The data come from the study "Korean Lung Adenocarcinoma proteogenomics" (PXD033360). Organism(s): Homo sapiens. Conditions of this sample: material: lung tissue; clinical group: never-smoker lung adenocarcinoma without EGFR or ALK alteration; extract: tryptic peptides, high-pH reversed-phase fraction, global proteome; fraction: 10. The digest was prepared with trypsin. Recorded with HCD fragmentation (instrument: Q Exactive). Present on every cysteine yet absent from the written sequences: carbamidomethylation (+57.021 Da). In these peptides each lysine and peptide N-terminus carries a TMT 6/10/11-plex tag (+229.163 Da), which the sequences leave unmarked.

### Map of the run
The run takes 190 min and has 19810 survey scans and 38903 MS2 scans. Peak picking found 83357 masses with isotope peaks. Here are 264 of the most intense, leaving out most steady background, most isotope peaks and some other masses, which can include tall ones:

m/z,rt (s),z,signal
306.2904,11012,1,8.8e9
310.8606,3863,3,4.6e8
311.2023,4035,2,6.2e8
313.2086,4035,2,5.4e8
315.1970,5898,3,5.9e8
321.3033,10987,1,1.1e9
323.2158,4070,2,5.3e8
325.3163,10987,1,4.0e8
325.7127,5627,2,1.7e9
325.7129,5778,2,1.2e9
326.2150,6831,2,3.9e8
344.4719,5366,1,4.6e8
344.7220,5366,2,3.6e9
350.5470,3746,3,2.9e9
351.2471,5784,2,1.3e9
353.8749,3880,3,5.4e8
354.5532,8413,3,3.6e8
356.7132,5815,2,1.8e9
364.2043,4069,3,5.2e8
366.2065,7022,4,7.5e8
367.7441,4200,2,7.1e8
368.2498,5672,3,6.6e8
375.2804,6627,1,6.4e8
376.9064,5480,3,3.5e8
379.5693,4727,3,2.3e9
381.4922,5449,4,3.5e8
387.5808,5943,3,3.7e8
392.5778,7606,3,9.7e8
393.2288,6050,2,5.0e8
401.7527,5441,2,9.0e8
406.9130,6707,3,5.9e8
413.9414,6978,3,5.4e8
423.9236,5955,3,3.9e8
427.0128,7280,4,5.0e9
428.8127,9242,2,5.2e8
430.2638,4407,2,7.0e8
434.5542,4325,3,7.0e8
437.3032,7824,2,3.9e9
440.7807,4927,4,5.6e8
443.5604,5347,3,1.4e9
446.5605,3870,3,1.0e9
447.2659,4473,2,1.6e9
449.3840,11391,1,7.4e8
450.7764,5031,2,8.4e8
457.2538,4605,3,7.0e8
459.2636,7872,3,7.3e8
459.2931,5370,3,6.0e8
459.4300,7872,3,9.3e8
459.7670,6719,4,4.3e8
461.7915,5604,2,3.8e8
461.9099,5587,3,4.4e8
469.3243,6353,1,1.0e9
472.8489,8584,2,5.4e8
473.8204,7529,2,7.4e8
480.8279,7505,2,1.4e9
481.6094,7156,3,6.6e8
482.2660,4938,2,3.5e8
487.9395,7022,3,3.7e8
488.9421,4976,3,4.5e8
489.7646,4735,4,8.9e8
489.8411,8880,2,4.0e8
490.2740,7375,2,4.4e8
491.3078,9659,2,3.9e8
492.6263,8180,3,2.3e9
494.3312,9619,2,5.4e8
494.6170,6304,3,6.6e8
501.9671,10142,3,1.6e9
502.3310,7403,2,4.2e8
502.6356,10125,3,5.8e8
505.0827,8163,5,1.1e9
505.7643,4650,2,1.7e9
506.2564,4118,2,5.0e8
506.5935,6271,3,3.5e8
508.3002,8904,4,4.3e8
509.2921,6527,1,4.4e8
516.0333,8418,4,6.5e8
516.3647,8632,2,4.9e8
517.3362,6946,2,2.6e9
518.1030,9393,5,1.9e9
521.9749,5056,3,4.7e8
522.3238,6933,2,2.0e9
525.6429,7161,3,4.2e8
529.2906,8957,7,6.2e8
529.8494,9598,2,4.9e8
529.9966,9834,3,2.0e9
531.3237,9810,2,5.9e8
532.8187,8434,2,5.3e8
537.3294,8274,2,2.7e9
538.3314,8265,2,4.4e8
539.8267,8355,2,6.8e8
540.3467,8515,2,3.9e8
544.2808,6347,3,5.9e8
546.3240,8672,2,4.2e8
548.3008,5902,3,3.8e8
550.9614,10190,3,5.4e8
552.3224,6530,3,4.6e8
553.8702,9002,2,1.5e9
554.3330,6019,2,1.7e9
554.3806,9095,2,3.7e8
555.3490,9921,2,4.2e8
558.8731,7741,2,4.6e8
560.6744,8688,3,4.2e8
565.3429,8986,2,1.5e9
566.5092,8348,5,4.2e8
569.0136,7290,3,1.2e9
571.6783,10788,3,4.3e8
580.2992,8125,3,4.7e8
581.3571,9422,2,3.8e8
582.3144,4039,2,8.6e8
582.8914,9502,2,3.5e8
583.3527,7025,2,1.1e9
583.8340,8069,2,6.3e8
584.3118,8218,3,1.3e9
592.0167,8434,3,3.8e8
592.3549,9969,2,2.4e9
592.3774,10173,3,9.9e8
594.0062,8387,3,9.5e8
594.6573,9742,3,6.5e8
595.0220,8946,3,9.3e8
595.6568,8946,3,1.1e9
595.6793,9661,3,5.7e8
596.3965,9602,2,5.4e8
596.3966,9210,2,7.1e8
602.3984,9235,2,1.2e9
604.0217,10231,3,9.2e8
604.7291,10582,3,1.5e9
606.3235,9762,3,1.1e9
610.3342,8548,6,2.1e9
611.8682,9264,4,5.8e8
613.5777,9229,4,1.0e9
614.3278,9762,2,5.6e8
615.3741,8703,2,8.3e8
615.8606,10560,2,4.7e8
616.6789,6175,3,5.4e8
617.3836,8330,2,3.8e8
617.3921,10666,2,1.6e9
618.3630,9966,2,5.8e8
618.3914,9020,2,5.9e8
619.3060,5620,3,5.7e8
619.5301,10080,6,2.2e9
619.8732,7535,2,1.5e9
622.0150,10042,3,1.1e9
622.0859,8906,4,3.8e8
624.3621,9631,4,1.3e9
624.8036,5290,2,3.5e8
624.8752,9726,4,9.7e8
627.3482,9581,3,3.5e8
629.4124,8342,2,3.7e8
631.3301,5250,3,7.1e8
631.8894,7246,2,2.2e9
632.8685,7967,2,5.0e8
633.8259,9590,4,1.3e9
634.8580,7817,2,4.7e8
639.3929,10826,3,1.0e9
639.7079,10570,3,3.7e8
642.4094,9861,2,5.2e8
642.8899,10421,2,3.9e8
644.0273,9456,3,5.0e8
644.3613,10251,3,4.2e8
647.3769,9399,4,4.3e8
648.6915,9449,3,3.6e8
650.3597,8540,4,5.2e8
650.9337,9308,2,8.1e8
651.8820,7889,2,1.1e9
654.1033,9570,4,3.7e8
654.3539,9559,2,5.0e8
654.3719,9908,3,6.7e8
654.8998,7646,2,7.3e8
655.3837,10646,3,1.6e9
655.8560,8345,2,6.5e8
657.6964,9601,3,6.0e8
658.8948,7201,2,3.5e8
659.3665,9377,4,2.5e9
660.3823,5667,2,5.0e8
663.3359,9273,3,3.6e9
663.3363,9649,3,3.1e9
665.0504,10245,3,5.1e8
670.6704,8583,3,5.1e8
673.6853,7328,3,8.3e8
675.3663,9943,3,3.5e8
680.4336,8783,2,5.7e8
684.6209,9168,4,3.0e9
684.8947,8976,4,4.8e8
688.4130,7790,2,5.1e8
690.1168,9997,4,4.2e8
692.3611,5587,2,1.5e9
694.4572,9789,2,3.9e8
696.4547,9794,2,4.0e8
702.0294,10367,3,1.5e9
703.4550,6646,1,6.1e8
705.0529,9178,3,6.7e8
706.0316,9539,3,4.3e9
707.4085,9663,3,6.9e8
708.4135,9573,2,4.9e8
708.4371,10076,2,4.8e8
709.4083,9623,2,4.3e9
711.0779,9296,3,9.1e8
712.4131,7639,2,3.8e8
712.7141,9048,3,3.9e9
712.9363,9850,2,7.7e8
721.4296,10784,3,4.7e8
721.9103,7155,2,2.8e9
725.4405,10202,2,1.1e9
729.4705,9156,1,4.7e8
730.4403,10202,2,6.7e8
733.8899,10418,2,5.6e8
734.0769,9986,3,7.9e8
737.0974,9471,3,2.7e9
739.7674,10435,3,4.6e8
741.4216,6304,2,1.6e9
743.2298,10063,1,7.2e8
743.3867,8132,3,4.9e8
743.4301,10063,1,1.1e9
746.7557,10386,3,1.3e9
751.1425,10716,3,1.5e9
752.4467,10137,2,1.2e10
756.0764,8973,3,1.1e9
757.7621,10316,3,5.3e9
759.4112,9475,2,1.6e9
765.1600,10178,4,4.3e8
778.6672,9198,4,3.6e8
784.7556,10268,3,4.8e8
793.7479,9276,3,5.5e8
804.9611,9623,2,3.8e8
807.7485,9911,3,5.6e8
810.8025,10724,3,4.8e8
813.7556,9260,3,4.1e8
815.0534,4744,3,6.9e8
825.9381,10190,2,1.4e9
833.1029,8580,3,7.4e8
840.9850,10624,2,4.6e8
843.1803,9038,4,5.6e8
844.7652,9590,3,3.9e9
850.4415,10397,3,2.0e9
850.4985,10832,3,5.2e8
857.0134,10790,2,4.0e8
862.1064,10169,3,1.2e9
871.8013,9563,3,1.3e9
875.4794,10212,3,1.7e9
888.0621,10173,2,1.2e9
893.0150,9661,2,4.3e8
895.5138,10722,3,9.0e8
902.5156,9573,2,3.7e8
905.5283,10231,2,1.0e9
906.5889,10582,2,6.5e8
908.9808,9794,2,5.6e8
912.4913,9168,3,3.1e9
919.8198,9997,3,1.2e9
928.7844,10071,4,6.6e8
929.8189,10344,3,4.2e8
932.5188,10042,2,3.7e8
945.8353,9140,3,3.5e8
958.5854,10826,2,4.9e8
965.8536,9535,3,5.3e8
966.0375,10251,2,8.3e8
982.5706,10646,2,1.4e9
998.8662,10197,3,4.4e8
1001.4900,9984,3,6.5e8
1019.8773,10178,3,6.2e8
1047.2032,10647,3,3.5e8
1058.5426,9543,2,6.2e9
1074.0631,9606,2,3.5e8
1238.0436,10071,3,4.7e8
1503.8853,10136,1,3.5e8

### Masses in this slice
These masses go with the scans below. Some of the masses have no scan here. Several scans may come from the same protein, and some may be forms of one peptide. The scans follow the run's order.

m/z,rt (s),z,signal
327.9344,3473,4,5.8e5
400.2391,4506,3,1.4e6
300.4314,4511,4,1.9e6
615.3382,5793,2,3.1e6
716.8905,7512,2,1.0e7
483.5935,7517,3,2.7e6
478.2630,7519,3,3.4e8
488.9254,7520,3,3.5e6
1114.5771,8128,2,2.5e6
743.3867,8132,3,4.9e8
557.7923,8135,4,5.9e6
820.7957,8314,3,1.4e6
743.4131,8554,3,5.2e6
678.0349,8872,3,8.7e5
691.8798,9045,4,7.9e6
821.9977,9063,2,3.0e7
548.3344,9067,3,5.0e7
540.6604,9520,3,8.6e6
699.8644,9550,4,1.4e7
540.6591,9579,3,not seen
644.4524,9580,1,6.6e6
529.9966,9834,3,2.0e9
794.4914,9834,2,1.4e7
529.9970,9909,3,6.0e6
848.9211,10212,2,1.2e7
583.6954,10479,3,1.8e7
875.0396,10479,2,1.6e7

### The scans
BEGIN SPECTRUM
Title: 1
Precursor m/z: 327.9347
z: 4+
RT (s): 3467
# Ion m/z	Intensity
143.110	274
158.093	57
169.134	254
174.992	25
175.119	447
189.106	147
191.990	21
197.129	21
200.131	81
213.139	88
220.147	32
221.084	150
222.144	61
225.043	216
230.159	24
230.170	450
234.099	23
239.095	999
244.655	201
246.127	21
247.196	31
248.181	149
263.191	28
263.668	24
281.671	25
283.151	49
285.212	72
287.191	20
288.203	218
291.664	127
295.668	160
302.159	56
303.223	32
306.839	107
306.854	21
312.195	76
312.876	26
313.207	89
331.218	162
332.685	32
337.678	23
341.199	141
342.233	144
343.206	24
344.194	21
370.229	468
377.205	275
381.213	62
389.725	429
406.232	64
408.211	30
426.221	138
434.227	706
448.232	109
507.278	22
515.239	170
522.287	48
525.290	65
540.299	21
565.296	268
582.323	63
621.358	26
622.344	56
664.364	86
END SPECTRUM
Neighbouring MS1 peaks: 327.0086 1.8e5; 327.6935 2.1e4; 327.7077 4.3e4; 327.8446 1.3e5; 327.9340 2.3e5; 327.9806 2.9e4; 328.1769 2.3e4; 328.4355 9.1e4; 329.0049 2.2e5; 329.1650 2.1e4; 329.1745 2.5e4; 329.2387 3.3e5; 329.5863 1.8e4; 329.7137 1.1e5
Proposed peptides: {"M(ox)GPPVGGHRR": 0.99}
Annotation:
158.09: y1-NH3
175.12: y1
230.17: tag ion
283.15: y5-NH3++
291.66: y5++
313.21: y2-H2O
331.22: y2
332.69: y6-NH3++
341.20: y6++
370.23: b2-CH4SO
377.21: b1
381.21: y7-NH3++
389.73: y7++
406.23: a2
408.21: int(GGHR)
434.23: b2
448.23: int(PVGGH)
565.30: y5-NH3
582.32: y5
664.36: y6-NH3

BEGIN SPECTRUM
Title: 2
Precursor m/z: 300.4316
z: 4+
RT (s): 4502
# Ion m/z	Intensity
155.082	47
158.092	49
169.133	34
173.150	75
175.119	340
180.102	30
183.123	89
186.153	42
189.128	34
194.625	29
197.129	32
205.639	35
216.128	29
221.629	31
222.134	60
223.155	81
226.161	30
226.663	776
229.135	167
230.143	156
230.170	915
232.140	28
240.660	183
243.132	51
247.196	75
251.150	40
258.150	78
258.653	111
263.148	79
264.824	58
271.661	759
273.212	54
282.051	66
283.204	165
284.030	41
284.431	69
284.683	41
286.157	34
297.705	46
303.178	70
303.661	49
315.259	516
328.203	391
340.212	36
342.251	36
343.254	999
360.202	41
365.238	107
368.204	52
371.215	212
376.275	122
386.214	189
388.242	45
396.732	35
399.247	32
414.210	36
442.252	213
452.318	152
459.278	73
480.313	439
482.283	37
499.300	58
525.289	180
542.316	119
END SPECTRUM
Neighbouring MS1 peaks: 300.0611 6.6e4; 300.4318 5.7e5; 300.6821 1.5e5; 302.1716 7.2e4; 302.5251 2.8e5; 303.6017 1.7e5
Proposed peptides: {"LHIM(ox)AGRR": 0.99}
Annotation:
158.09: y1-NH3
175.12: y1
194.63: y3++
221.63: y4-NH3++
230.14: y4++
230.17: tag ion
240.66: b2++
271.66: y5-CH4SO++
284.43: p-CH4SO++++
284.68: p-CH4SO++++ isotope
286.16: y7+++
303.66: y5++
315.26: a1
328.20: y6-CH4SO++
343.25: b1
360.20: y6++
371.22: y3-NH3
388.24: y3
442.25: y4-NH3
452.32: a2
459.28: y4
480.31: b2
542.32: y5-CH4SO

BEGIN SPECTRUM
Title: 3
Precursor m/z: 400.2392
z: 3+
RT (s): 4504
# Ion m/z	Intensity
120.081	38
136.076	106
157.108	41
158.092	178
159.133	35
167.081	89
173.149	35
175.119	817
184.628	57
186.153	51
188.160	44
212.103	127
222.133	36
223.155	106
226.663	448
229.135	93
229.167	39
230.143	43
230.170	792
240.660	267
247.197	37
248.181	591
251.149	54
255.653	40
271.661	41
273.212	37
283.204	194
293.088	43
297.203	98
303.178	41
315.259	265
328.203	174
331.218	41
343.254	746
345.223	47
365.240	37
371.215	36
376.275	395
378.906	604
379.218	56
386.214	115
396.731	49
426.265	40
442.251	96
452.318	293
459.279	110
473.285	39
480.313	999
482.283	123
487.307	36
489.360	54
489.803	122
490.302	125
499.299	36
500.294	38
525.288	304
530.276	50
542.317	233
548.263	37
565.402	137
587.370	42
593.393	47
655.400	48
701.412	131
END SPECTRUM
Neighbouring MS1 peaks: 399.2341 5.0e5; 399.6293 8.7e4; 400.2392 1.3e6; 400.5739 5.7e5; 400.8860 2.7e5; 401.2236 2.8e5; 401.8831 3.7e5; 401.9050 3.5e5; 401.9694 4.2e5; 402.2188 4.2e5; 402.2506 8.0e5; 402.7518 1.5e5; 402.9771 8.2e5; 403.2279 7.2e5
Same neutral mass as scan 2, in a different charge state and at about the same time. Shared peaks include scan 2's b1, b2, b2++, y1, y4 and y4++.
Proposed peptides: {"LHIM(ox)AGRR": 0.98}
Annotation:
157.11: y1-H2O
158.09: y1-NH3
175.12: y1
223.16: int(HI-CO)
230.14: y4++
230.17: tag ion
240.66: b2++
251.15: int(HI)
297.20: b3++
315.26: a1
331.22: y2
343.25: b1
371.22: y3-NH3
378.91: p-CH4SO+++
442.25: y4-NH3
452.32: a2
459.28: y4
480.31: b2
542.32: y5-CH4SO
565.40: a3
593.39: b3
655.40: y6-CH4SO

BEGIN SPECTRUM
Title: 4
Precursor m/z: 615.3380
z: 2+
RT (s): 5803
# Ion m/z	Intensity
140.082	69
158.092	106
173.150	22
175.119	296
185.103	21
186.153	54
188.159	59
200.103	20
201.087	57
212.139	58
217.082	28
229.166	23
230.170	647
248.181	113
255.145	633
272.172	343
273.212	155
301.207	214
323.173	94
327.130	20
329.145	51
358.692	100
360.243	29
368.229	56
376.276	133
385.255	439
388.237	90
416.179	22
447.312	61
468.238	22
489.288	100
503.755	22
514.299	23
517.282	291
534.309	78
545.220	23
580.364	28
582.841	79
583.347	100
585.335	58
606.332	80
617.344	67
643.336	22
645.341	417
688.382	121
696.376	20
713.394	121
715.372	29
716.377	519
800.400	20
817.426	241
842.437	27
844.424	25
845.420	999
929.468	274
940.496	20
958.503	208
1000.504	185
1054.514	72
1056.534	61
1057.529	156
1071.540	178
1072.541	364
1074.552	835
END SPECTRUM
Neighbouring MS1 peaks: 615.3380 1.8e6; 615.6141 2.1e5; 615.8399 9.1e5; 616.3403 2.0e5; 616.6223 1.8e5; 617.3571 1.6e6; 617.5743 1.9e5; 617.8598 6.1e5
Proposed peptides: {"ASEQAELPR": 0.99}
Annotation:
158.09: y1-NH3
175.12: y1
200.10: int(QA)
201.09: int(AE)
217.08: int(SE)
230.17: tag ion
255.15: y2-NH3
272.17: y2
273.21: a1
301.21: b1
329.15: int(EQA)
360.24: a2
368.23: y3-NH3
385.26: y3
388.24: b2
416.18: int(SEQA)
489.29: a3
514.30: y4
517.28: b3
585.34: y5
606.33: p-H2O++
617.34: a4
645.34: b4
688.38: a5
713.39: y6
716.38: b5
817.43: a6
842.44: y7
845.42: b6
929.47: y8
940.50: b7-H2O
958.50: b7

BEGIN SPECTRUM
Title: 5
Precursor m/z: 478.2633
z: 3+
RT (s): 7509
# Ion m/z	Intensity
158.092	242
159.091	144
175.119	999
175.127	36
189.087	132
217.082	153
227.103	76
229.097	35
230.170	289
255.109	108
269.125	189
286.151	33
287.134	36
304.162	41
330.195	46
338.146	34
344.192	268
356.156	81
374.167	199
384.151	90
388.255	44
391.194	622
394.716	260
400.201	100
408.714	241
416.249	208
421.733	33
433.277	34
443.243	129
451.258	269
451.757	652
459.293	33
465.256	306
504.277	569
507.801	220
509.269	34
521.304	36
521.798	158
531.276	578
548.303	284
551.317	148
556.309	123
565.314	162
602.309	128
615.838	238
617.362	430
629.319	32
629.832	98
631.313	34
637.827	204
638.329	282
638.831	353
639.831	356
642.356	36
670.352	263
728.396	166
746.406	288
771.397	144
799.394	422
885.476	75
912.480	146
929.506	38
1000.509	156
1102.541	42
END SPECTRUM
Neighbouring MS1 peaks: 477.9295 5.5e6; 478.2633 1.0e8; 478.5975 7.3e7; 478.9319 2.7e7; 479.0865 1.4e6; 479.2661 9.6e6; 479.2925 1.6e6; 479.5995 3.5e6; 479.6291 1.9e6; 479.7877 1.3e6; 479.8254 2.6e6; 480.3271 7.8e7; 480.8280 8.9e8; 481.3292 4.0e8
Proposed peptides: {"WDRELISER": 0.99}
Annotation:
158.09: y1-NH3
159.09: Imm-W
175.12: y1
189.09: int(SE-CO)
217.08: int(SE)
230.17: tag ion
286.15: y2-H2O
287.13: y2-NH3
304.16: y2
344.19: b3++
374.17: y3-NH3
388.26: a1
391.19: y3
400.20: b4-NH3++
408.71: b4++
416.25: b1
443.24: y7-NH3++
451.76: y7++
465.26: b5++
504.28: y4
509.27: y8++
521.80: b6++
531.28: b2
556.31: b7-H2O++
565.31: b7++
617.36: y5
629.83: b8++
670.35: b3-NH3
728.40: y6-H2O
746.41: y6
799.39: b4-NH3
885.48: y7-NH3
912.48: b5-NH3
929.51: b5
1000.51: y8-NH3

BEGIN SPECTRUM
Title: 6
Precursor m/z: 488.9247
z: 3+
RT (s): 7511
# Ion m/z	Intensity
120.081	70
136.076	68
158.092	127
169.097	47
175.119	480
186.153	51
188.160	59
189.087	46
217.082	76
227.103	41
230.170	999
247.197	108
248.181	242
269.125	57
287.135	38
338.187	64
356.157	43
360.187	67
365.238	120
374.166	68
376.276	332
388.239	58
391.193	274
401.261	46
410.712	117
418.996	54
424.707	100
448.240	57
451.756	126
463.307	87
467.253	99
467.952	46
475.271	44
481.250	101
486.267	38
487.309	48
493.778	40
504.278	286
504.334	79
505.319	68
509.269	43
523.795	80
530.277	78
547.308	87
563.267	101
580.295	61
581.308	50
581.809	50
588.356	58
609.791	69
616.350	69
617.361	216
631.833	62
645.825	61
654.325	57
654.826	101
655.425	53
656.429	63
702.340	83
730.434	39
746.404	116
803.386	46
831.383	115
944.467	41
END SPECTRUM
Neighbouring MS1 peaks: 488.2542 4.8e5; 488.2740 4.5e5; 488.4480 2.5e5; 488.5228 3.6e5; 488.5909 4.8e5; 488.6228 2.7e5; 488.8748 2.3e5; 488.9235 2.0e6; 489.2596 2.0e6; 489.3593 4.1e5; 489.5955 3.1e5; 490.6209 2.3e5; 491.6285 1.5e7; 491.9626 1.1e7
Relative to scan 5, the neutral mass is about 31.98 Da heavier. Shared peaks include scan 5's y1, y3, y4, y5, y6, y7++ and y8++. Shifted by that mass, divided by the ion's charge: scan 5's b1 to 448.24, b2 to 563.27, b3++ to 360.19, b4++ to 424.71, b5++ to 481.25.
Proposed peptides: {"W(diox)DRELISER": 0.90}
Annotation:
158.09: y1-NH3
175.12: y1
230.17: tag ion
287.14: y2-NH3
360.19: b3++
374.17: y3-NH3
391.19: y3
424.71: b4++
448.24: b1
451.76: y7++
481.25: b5++
486.27: y4-H2O
504.28: y4
509.27: y8++
563.27: b2
581.31: b7++
581.81: b7++ isotope
617.36: y5
645.83: b8++
702.34: b3-NH3
746.40: y6
831.38: b4-NH3
944.47: b5-NH3

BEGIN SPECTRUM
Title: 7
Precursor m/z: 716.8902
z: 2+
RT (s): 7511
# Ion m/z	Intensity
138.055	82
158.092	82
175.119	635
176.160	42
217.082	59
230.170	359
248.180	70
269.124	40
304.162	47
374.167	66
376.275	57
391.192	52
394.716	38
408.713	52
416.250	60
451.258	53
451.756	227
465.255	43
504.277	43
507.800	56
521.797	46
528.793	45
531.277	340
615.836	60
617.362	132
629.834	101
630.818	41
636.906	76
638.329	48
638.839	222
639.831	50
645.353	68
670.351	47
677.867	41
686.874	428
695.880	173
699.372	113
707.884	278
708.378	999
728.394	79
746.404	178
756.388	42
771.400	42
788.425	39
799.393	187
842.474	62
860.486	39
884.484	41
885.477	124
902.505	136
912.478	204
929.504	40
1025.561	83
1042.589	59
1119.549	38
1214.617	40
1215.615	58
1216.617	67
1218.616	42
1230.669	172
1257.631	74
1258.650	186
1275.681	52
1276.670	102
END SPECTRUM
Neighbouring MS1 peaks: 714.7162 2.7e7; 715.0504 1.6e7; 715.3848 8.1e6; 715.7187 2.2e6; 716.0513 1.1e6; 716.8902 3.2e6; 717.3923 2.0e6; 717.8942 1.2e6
The same neutral mass as scan 5, at another charge and at about the same time. Shared peaks include that scan's b8++, y1, y2, y3, y4, y5, y6 and y7++.
Proposed peptides: {"WDRELISER": 0.99}
Annotation:
158.09: y1-NH3
175.12: y1
217.08: int(SE)
230.17: tag ion
304.16: y2
374.17: y3-NH3
391.19: y3
408.71: b4++
416.25: b1
451.76: y7++
465.26: b5++
504.28: y4
521.80: b6++
531.28: b2
617.36: y5
629.83: b8++
670.35: b3-NH3
707.88: p-H2O++
708.38: p-NH3++
728.39: y6-H2O
746.40: y6
799.39: b4-NH3
885.48: y7-NH3
902.51: y7
912.48: b5-NH3
929.50: b5
1025.56: b6-NH3
1042.59: b6

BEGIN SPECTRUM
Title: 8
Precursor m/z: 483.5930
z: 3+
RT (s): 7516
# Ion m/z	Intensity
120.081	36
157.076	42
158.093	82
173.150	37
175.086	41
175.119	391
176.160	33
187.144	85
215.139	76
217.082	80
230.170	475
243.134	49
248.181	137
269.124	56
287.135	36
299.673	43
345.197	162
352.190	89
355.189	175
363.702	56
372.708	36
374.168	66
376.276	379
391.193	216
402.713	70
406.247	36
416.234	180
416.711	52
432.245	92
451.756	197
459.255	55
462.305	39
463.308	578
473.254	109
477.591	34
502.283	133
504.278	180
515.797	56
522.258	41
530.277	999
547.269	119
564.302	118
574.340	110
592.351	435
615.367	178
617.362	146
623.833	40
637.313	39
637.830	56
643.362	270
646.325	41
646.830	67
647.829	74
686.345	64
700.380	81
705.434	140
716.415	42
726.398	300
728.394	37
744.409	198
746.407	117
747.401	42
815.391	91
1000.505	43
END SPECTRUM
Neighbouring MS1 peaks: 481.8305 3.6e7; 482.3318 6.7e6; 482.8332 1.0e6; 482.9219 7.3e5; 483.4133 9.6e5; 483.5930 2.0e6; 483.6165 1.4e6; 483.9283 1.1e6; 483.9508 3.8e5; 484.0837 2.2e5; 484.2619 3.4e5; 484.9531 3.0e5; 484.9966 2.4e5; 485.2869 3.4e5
Compared with scan 5, the neutral mass is about 15.99 Da heavier. Recurring here: scan 5's y1, y3, y4, y5, y6 and y7++. Shifted by that mass, divided by the ion's charge: that scan's b1 to 432.25, b2 to 547.27, b3++ to 352.19, b4++ to 416.71, b5++ to 473.25.
Proposed peptides: {"W(ox)DRELISER": 0.90}
Annotation:
158.09: y1-NH3
175.12: y1
230.17: tag ion
287.14: y2-NH3
352.19: b3++
374.17: y3-NH3
391.19: y3
416.71: b4++
432.25: b1
451.76: y7++
473.25: b5++
477.59: p-H2O+++
504.28: y4
547.27: b2
564.30: b7-H2O++
617.36: y5
637.83: b8++
686.35: b3-NH3
728.39: y6-H2O
746.41: y6
815.39: b4-NH3
1000.51: y8-NH3

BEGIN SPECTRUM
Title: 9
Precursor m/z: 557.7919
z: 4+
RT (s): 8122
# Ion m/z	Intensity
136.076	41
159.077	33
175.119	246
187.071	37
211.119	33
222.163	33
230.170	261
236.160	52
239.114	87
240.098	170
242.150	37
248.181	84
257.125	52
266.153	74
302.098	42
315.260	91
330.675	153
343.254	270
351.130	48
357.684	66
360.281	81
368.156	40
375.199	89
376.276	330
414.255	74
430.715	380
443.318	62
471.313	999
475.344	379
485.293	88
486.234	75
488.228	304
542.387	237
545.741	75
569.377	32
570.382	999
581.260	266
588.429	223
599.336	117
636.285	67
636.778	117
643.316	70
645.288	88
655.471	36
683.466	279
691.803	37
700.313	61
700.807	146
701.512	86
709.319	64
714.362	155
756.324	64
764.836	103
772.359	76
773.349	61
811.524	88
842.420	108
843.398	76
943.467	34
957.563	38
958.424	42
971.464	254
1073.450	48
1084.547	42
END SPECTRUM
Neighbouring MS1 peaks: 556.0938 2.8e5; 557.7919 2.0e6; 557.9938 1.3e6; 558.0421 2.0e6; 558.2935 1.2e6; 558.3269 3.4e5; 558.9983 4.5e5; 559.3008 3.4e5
Proposed peptides: {"IQVLQQQADDAEERAER": 0.99}
Annotation:
159.08: int(AD-CO)
175.12: y1
187.07: int(AD)
230.17: tag ion
242.15: int(LQ)
257.13: int(QQ)
266.15: y4++
302.10: int(ADD)
315.26: a1
330.68: y5++
343.25: b1
375.20: y3
430.72: y7++
443.32: a2
471.31: b2
486.23: int(AEER)
488.23: y8++
542.39: a3
545.74: y9++
570.38: b3
581.26: y10++
636.29: y11-H2O++
636.78: y11-NH3++
643.32: y5-NH3
645.29: y11++
655.47: a4
683.47: b4
700.31: y12-H2O++
700.81: y12-NH3++
709.32: y12++
764.84: y13-NH3++
772.36: y6-NH3
773.35: y13++
811.52: b5
843.40: y7-NH3
958.42: y8-NH3
1073.45: y9-NH3

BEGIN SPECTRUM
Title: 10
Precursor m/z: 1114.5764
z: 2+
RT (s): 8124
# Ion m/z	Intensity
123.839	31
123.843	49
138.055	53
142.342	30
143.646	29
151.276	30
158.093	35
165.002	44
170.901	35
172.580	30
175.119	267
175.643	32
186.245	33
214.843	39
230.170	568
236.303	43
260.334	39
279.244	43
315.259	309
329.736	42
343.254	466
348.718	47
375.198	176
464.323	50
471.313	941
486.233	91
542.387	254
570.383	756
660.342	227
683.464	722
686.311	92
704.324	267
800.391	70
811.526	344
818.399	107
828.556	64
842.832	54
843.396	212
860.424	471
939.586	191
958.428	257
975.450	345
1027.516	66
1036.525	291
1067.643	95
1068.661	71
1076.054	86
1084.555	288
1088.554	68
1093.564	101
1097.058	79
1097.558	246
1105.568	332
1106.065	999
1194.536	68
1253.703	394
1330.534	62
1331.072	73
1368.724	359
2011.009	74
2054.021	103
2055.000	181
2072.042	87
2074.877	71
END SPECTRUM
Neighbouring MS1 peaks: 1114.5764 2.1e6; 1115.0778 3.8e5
The same neutral mass as scan 9, at another charge and at about the same time. The peaks in common include that scan's b1, b2, b3, b4, b5, y1 and y3.
Proposed peptides: {"IQVLQQQADDAEERAER": 0.99}
Annotation:
158.09: y1-NH3
175.12: y1
230.17: tag ion
315.26: a1
343.25: b1
375.20: y3
471.31: b2
486.23: int(AEER)
542.39: a3
570.38: b3
660.34: y5
683.46: b4
811.53: b5
843.40: y7-NH3
860.42: y7
939.59: b6
958.43: y8-NH3
975.45: y8
1027.52: b16++
1067.64: b7
1105.57: p-H2O++
1106.07: p-NH3++
1253.70: b9
1368.72: b10
2054.02: b16

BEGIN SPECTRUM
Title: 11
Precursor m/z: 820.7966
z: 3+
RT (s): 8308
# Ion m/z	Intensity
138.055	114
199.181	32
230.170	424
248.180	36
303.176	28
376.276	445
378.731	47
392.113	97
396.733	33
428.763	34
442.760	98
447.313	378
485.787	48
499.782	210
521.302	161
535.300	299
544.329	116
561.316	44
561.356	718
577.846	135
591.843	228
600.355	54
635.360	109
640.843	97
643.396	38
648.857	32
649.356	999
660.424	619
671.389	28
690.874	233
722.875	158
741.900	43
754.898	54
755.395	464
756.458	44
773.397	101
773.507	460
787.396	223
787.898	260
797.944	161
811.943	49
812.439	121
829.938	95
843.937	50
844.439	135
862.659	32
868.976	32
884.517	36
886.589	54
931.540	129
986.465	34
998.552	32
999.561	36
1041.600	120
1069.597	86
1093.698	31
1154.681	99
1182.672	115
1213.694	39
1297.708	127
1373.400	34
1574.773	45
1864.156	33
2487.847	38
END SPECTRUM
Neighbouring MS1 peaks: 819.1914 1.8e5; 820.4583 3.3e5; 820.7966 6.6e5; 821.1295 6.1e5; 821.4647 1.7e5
Proposed peptides: {"RLQEQNAIDM(ox)EIIVNAK selected as M+1": 0.99}
Annotation:
230.17: tag ion
376.28: y1
378.73: b4++
392.11: int(DM(ox)E)
442.76: b5++
447.31: y2
499.78: b6++
535.30: b7++
544.33: y3-NH3
561.36: y3
591.84: b8++
640.84: b9-NH3++
643.40: y4-NH3
649.36: b9++
660.42: y4
722.88: b10++
756.46: b4
773.51: y5
787.40: b11++
787.90: b11++ isotope
843.94: b12++
844.44: b12++ isotope
884.52: b5
886.59: y6
998.55: b6
999.56: b6 isotope
1041.60: a7
1069.60: b7
1154.68: a8
1182.67: b8
1213.69: y9-CH4SO
1297.71: b9

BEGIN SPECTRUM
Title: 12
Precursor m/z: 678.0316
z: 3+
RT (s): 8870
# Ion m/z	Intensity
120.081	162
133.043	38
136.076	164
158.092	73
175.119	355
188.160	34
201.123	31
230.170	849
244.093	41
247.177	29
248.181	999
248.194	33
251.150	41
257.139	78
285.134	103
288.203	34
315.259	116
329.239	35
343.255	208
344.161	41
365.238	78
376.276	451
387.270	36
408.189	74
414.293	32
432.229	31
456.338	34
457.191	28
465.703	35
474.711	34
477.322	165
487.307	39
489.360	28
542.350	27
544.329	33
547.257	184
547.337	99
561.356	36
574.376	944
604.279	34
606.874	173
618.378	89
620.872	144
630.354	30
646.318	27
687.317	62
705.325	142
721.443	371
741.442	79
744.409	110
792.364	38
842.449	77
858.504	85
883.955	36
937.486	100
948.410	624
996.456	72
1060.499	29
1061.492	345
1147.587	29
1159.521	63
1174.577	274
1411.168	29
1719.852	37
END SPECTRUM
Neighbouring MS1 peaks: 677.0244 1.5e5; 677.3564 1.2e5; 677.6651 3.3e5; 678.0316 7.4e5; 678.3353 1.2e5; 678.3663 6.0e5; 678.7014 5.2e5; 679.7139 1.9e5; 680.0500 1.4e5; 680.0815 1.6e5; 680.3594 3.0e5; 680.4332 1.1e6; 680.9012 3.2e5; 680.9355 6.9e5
Proposed peptides: {"SDDGTQDLLHFPTK": 0.99}
Annotation:
120.08: Imm-F
230.17: tag ion
244.09: int(QD)
251.15: int(LH)
257.14: int(HF-CO)
285.13: int(HF)
376.28: y1
432.23: b2
477.32: y2
547.26: b3
574.38: y3
604.28: b4
687.32: b5-H2O
705.33: b5
721.44: y4
858.50: y5
948.41: b7
1061.49: b8
1174.58: b9

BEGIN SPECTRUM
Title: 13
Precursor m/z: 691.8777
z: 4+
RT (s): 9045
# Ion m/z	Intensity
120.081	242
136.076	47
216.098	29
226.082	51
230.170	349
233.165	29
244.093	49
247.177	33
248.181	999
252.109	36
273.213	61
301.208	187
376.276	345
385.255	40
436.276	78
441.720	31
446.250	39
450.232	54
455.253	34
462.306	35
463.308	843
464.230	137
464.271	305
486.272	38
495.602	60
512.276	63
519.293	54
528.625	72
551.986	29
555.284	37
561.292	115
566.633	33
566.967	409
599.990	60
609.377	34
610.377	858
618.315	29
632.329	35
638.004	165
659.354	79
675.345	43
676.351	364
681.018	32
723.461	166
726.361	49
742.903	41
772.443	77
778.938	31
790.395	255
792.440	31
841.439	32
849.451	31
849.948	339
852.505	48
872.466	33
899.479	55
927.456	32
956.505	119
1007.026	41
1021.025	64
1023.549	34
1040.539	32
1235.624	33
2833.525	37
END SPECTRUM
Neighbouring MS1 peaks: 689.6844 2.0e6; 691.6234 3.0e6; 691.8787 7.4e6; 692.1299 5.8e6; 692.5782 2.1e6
Proposed peptides: no reliable match

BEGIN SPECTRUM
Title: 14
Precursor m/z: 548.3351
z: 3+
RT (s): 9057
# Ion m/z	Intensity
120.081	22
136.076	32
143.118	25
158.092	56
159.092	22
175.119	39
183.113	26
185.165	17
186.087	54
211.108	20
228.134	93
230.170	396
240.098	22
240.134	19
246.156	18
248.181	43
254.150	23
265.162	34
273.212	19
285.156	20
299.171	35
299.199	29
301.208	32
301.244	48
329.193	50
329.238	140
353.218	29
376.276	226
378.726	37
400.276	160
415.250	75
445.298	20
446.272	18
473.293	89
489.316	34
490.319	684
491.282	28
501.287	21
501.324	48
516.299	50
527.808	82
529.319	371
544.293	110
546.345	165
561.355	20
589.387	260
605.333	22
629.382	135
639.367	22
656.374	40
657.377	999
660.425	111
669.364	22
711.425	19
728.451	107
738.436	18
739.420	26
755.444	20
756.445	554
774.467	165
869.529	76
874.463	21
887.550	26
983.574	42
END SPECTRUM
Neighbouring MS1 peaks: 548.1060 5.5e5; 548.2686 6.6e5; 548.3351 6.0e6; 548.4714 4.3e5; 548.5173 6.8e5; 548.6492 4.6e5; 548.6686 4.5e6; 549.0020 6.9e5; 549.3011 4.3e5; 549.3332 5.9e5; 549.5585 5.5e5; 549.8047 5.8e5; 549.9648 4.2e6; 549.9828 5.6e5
Proposed peptides: {"VAEQVLNAVNK": 0.99}
Annotation:
158.09: int(NA-CO)
186.09: int(NA)
228.13: int(QV)
230.17: tag ion
285.16: int(NAV)
299.17: int(LNA)
301.24: a1
329.24: b1
376.28: y1
400.28: b2
473.29: y2-NH3
490.32: y2
501.32: a3
529.32: b3
589.39: y3
629.38: a4
639.37: b4-H2O
657.38: b4
660.43: y4
728.45: a5
738.44: b5-H2O
739.42: b5-NH3
756.45: b5
774.47: y5
869.53: b6
887.55: y6
983.57: b7

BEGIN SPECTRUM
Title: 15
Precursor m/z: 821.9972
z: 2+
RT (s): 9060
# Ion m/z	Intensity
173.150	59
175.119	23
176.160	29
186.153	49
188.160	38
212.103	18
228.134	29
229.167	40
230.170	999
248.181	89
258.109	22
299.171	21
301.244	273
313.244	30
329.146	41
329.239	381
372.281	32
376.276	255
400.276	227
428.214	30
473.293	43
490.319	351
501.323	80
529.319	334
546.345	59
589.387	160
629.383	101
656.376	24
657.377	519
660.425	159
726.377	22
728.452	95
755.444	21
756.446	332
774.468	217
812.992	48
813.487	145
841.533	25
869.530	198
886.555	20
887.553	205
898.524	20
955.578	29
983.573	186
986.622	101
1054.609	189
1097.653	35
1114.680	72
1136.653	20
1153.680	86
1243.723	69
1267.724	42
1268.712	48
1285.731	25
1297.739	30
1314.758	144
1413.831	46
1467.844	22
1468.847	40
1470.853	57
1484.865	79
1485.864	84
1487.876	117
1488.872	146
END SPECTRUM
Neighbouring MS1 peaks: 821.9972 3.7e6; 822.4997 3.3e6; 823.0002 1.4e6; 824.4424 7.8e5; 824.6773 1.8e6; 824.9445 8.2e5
The same neutral mass as scan 14, at another charge and at about the same time. Recurring here: that scan's b6, b7, y1, y2, y3, y4, y5 and y6.
Proposed peptides: {"VAEQVLNAVNK": 0.99}
Annotation:
228.13: int(QV)
230.17: tag ion
258.11: int(EQ)
299.17: int(LNA)
301.24: a1
329.15: int(AEQ)
329.24: b1
372.28: a2
376.28: y1
400.28: b2
428.21: int(AEQV)
473.29: y2-NH3
490.32: y2
501.32: a3
529.32: b3
589.39: y3
629.38: a4
657.38: b4
660.43: y4
728.45: a5
756.45: b5
774.47: y5
812.99: p-H2O++
813.49: p-NH3++
841.53: a6
869.53: b6
887.55: y6
955.58: a7
983.57: b7
986.62: y7
1054.61: b8
1097.65: y8-NH3
1114.68: y8
1136.65: b9-NH3
1153.68: b9
1243.72: y9
1267.72: b10
1297.74: y10-NH3
1314.76: y10

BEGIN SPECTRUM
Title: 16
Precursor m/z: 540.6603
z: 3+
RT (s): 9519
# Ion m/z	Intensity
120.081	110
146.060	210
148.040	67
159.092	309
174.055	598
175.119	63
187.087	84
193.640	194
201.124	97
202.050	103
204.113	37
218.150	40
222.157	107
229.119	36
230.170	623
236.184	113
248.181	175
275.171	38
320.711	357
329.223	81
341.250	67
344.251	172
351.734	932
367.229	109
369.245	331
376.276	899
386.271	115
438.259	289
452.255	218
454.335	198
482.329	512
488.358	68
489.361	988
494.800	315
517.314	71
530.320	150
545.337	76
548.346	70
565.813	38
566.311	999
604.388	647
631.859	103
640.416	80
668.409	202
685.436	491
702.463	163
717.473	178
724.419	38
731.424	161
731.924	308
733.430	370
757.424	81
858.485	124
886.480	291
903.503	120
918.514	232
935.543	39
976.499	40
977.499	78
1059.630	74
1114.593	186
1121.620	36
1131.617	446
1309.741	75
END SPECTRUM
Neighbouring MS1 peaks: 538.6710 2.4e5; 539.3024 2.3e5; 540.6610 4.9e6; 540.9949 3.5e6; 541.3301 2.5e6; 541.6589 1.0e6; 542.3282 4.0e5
Proposed peptides: {"RLWW(diox)LDLK": 0.90}
Annotation:
159.09: Imm-W
193.64: b1++
201.12: int(LD-CO)
229.12: int(LD)
230.17: tag ion
376.28: y1
386.27: b1
452.26: b4++
482.33: b2-NH3
489.36: y2
566.31: b6++
604.39: y3
668.41: b3-NH3
685.44: b3
717.47: y4
886.48: b4-NH3
903.50: b4
918.51: y5-NH3
935.54: y5
1114.59: b6-NH3
1121.62: y6
1131.62: b6

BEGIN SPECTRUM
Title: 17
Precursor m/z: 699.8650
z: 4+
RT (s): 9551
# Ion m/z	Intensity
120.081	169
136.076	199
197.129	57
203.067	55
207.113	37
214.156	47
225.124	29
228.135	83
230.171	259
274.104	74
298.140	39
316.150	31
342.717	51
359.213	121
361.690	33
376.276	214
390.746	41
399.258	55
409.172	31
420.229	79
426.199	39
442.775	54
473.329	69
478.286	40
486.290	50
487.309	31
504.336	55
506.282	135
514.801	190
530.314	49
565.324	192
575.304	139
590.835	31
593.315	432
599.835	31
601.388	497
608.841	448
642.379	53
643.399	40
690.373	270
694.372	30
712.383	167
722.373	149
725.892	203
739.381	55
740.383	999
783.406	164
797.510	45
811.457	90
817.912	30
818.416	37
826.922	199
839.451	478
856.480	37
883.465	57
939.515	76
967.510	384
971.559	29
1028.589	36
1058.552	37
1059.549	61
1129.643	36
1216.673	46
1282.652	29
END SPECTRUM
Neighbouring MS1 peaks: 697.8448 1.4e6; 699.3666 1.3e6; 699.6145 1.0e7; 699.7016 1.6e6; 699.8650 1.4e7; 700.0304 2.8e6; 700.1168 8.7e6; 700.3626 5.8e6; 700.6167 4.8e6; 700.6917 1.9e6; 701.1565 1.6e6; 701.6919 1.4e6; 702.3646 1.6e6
Proposed peptides: {"EFSFVQLSDAYSTGSSLM(ox)PQK": 0.90}
Annotation:
120.08: Imm-F
136.08: Imm-Y
203.07: int(SD)
228.14: int(VQ)
230.17: tag ion
274.10: int(SDA)
298.14: int(LSD-H2O)
316.15: int(LSD)
359.21: b1
376.28: y1
409.17: int(YSTG)
478.29: a2
487.31: y2-NH3
504.34: y2
506.28: b2
565.32: a3
575.30: b3-H2O
593.32: b3
601.39: y3
690.37: y11-CH4SO++
712.38: a4
722.37: y11++
740.38: b4
797.51: y5-CH4SO
811.46: a5
839.45: b5
939.52: a6
967.51: b6
1028.59: y8-CH4SO
1129.64: y9-CH4SO
1216.67: y10-CH4SO
1282.65: b9

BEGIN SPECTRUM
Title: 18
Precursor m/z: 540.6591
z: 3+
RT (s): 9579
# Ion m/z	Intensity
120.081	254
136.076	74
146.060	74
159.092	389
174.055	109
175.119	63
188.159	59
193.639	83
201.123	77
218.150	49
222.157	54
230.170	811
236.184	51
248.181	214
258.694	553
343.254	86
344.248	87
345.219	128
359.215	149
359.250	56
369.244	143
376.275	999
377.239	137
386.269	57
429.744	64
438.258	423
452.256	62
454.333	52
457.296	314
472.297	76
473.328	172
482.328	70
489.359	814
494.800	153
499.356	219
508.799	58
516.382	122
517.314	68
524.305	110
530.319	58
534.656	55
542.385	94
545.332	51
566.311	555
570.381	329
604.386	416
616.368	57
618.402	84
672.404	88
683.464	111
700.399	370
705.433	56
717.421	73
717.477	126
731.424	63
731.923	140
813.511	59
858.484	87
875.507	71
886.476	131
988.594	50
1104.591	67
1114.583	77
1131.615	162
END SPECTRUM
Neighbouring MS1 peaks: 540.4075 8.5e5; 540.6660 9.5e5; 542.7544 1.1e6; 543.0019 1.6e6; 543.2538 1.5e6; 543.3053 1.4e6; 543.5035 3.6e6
The same precursor as scan 16. A modification may sit on another residue here, which would move the fragments between the two sites. Shared peaks include that scan's b1++, b4++, b6, b6++, y1, y2, y3 and y4.
Proposed peptides: {"RLW(diox)WLDLK": 0.90}
Annotation:
159.09: Imm-W
193.64: b1++
230.17: tag ion
359.22: b3++
359.25: y1-NH3
376.28: y1
386.27: b1
452.26: b4++
482.33: b2-NH3
489.36: y2
499.36: b2
508.80: b5++
534.66: p-H2O+++
566.31: b6++
604.39: y3
700.40: b3-NH3
717.42: b3
717.48: y4
886.48: b4-NH3
1104.59: y6-NH3
1114.58: b6-NH3
1131.62: b6

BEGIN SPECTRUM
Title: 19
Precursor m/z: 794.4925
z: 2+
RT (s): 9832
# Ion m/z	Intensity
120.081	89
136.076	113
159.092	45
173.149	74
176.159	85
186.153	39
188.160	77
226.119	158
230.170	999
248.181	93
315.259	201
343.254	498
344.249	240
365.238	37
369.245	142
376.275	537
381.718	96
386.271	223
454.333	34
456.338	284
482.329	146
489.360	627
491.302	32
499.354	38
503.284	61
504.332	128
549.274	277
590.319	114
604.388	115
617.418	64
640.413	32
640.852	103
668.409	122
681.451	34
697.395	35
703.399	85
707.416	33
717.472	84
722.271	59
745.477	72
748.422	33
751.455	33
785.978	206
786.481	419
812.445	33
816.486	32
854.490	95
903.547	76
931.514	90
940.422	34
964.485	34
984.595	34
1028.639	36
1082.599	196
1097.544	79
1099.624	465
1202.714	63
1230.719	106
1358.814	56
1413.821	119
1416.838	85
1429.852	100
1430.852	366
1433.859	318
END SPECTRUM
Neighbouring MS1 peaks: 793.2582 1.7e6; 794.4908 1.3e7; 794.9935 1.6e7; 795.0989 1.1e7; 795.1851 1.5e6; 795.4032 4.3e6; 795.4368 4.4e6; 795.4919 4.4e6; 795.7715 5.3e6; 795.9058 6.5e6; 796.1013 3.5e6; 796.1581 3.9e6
Relative to scan 18, this peptide measures about 31.99 Da lighter. Shared peaks include that scan's b1, b2, y1, y2, y3 and y4. Shifted by that mass: scan 18's b6 to 1099.62.
Proposed peptides: {"RLWWLDLK": 0.99}
Annotation:
159.09: Imm-W
230.17: tag ion
376.28: y1
386.27: b1
482.33: b2-NH3
489.36: y2
499.35: b2
604.39: y3
668.41: b3-NH3
717.47: y4
785.98: p-NH3++
854.49: b4-NH3
903.55: y5
984.60: b5
1082.60: b6-NH3
1099.62: b6
1202.71: y7

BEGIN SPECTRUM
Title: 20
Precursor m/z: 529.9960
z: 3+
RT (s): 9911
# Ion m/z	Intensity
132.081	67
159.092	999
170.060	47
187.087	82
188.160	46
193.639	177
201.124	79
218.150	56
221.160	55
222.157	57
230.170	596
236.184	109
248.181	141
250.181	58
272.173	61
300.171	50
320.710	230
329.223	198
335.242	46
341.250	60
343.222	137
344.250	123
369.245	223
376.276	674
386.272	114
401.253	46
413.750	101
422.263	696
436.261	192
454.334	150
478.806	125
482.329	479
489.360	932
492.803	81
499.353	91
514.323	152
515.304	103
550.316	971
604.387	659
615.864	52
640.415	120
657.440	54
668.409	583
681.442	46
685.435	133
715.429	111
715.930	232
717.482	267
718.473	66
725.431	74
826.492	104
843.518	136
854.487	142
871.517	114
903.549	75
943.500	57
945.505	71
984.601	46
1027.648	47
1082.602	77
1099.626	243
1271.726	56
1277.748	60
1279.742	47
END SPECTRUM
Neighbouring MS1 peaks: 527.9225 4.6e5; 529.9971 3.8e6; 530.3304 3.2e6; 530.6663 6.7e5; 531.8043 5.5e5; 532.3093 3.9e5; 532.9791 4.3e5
Same neutral mass as scan 19, at another charge. Shared peaks include that scan's b1, b2, b5, b6, y1, y2, y3 and y5.
Proposed peptides: {"RLWWLDLK": 0.99}
Annotation:
159.09: Imm-W
193.64: b1++
230.17: tag ion
250.18: b2++
272.17: int(LW-CO)
300.17: int(LW)
343.22: b3++
376.28: y1
386.27: b1
436.26: b4++
482.33: b2-NH3
489.36: y2
492.80: b5++
499.35: b2
550.32: b6++
604.39: y3
657.44: a3
668.41: b3-NH3
685.44: b3
843.52: a4
854.49: b4-NH3
871.52: b4
903.55: y5
984.60: b5
1082.60: b6-NH3
1099.63: b6

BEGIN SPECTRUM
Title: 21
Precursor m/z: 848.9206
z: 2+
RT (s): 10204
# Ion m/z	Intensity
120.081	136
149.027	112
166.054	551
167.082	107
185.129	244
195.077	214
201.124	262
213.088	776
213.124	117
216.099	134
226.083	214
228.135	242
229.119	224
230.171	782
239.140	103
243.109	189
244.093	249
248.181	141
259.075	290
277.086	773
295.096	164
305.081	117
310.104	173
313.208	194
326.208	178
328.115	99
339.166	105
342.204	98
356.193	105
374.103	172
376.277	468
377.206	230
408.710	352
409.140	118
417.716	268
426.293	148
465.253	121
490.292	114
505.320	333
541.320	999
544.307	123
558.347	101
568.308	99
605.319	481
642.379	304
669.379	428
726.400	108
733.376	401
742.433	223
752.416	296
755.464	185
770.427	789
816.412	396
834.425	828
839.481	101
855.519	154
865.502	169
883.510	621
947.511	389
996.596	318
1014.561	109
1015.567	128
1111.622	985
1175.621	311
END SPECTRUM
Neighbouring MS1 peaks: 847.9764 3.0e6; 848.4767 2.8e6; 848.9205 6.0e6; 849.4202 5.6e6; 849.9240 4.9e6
Proposed peptides: {"M(ox)LDQTLLDLNEM(ox)": 0.99}
Annotation:
166.05: y1
230.17: tag ion
277.09: y2-H2O
295.10: y2
342.20: int(LLD)
377.21: b1
409.14: y3
426.29: b2-CH4SO
490.29: b2
541.32: b3-CH4SO
605.32: b3
669.38: b4-CH4SO
733.38: b4
770.43: b5-CH4SO
816.41: b5-H2O
834.43: b5
883.51: b6-CH4SO
947.51: b6
996.60: b7-CH4SO
1111.62: b8-CH4SO
1175.62: b8

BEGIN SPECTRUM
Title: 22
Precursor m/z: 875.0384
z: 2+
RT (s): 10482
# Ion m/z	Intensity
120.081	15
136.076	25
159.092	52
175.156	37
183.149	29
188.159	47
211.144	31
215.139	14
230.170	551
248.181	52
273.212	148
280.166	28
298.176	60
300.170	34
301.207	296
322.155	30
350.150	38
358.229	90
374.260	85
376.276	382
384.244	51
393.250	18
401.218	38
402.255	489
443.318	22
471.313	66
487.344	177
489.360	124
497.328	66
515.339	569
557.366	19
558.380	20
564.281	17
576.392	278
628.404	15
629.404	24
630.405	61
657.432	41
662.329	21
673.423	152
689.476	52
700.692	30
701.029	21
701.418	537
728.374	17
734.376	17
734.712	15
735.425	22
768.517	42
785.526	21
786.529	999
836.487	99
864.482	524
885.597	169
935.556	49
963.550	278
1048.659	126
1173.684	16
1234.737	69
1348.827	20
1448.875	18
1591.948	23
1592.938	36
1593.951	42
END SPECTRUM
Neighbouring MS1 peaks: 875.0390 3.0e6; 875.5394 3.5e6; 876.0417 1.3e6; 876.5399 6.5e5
Proposed peptides: {"ATLWYVPLSLK": 0.99}
Annotation:
136.08: Imm-Y
159.09: Imm-W
183.15: int(PL-CO)
211.14: int(PL)
215.14: int(TL)
230.17: tag ion
273.21: a1
280.17: int(PLS-H2O)
298.18: int(PLS)
300.17: int(LW)
301.21: b1
322.16: int(WY-CO)
350.15: int(WY)
374.26: a2
376.28: y1
384.24: b2-H2O
401.22: int(TLW)
402.26: b2
487.34: a3
489.36: y2
497.33: b3-H2O
515.34: b3
558.38: y3-H2O
564.28: int(TLWY)
576.39: y3
673.42: a4
689.48: y4
701.42: b4
768.52: y5-H2O
786.53: y5
836.49: a5
864.48: b5
885.60: y6
935.56: a6
963.55: b6
1048.66: y7
1173.68: b8
1234.74: y8
1448.88: y10

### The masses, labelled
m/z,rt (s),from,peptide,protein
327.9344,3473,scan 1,M(ox)GPPVGGHRR,HNRNPL
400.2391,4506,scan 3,LHIM(ox)AGRR,HPX
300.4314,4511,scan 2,LHIM(ox)AGRR,HPX
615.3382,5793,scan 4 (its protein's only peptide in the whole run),ASEQAELPR,OAF (rests on one peptide)
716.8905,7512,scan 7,WDRELISER,HPX
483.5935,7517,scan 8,W(ox)DRELISER,HPX
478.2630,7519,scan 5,WDRELISER,HPX
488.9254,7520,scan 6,W(diox)DRELISER,HPX
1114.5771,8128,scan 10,IQVLQQQADDAEERAER,TPM3 (or a close relative)
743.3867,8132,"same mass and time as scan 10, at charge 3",IQVLQQQADDAEERAER,TPM3 (or a close relative)
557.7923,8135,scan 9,IQVLQQQADDAEERAER,TPM3 (or a close relative)
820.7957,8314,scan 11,RLQEQNAIDM(ox)EIIVNAK selected as M+1,UGP2
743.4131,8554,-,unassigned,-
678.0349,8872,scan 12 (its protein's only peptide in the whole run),SDDGTQDLLHFPTK,PRDM10 (or a close relative) (rests on one peptide)
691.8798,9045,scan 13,unassigned,-
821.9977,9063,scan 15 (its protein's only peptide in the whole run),VAEQVLNAVNK,SCPEP1 (rests on one peptide)
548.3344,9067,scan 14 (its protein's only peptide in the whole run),VAEQVLNAVNK,SCPEP1 (rests on one peptide)
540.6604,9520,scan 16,RLWW(diox)LDLK,HPX
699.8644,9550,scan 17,EFSFVQLSDAYSTGSSLM(ox)PQK,ASL
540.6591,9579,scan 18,RLW(diox)WLDLK,HPX
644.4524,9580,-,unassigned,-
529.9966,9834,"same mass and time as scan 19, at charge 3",RLWWLDLK,HPX
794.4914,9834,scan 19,RLWWLDLK,HPX
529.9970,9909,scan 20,RLWWLDLK,HPX
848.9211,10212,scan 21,M(ox)LDQTLLDLNEM(ox),TPM3
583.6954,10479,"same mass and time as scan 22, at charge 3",ATLWYVPLSLK,ACOT7
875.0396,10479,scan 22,ATLWYVPLSLK,ACOT7

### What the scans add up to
- Scans 2, 3, 5, 6, 7, 8, 16, 18, 19 and 20: 3 peptides of Hemopexin (HPX, P02790). These scans cover residues 81-89 and 372-386 of its 462 residues.
- Scans 9, 10 and 21: 2 peptides of Isoform 2 of Tropomyosin alpha-3 chain (TPM3, P06753-2). These scans cover residues 14-30 and 237-248 of its 248 residues. 1 of the peptides could also come from a close relative.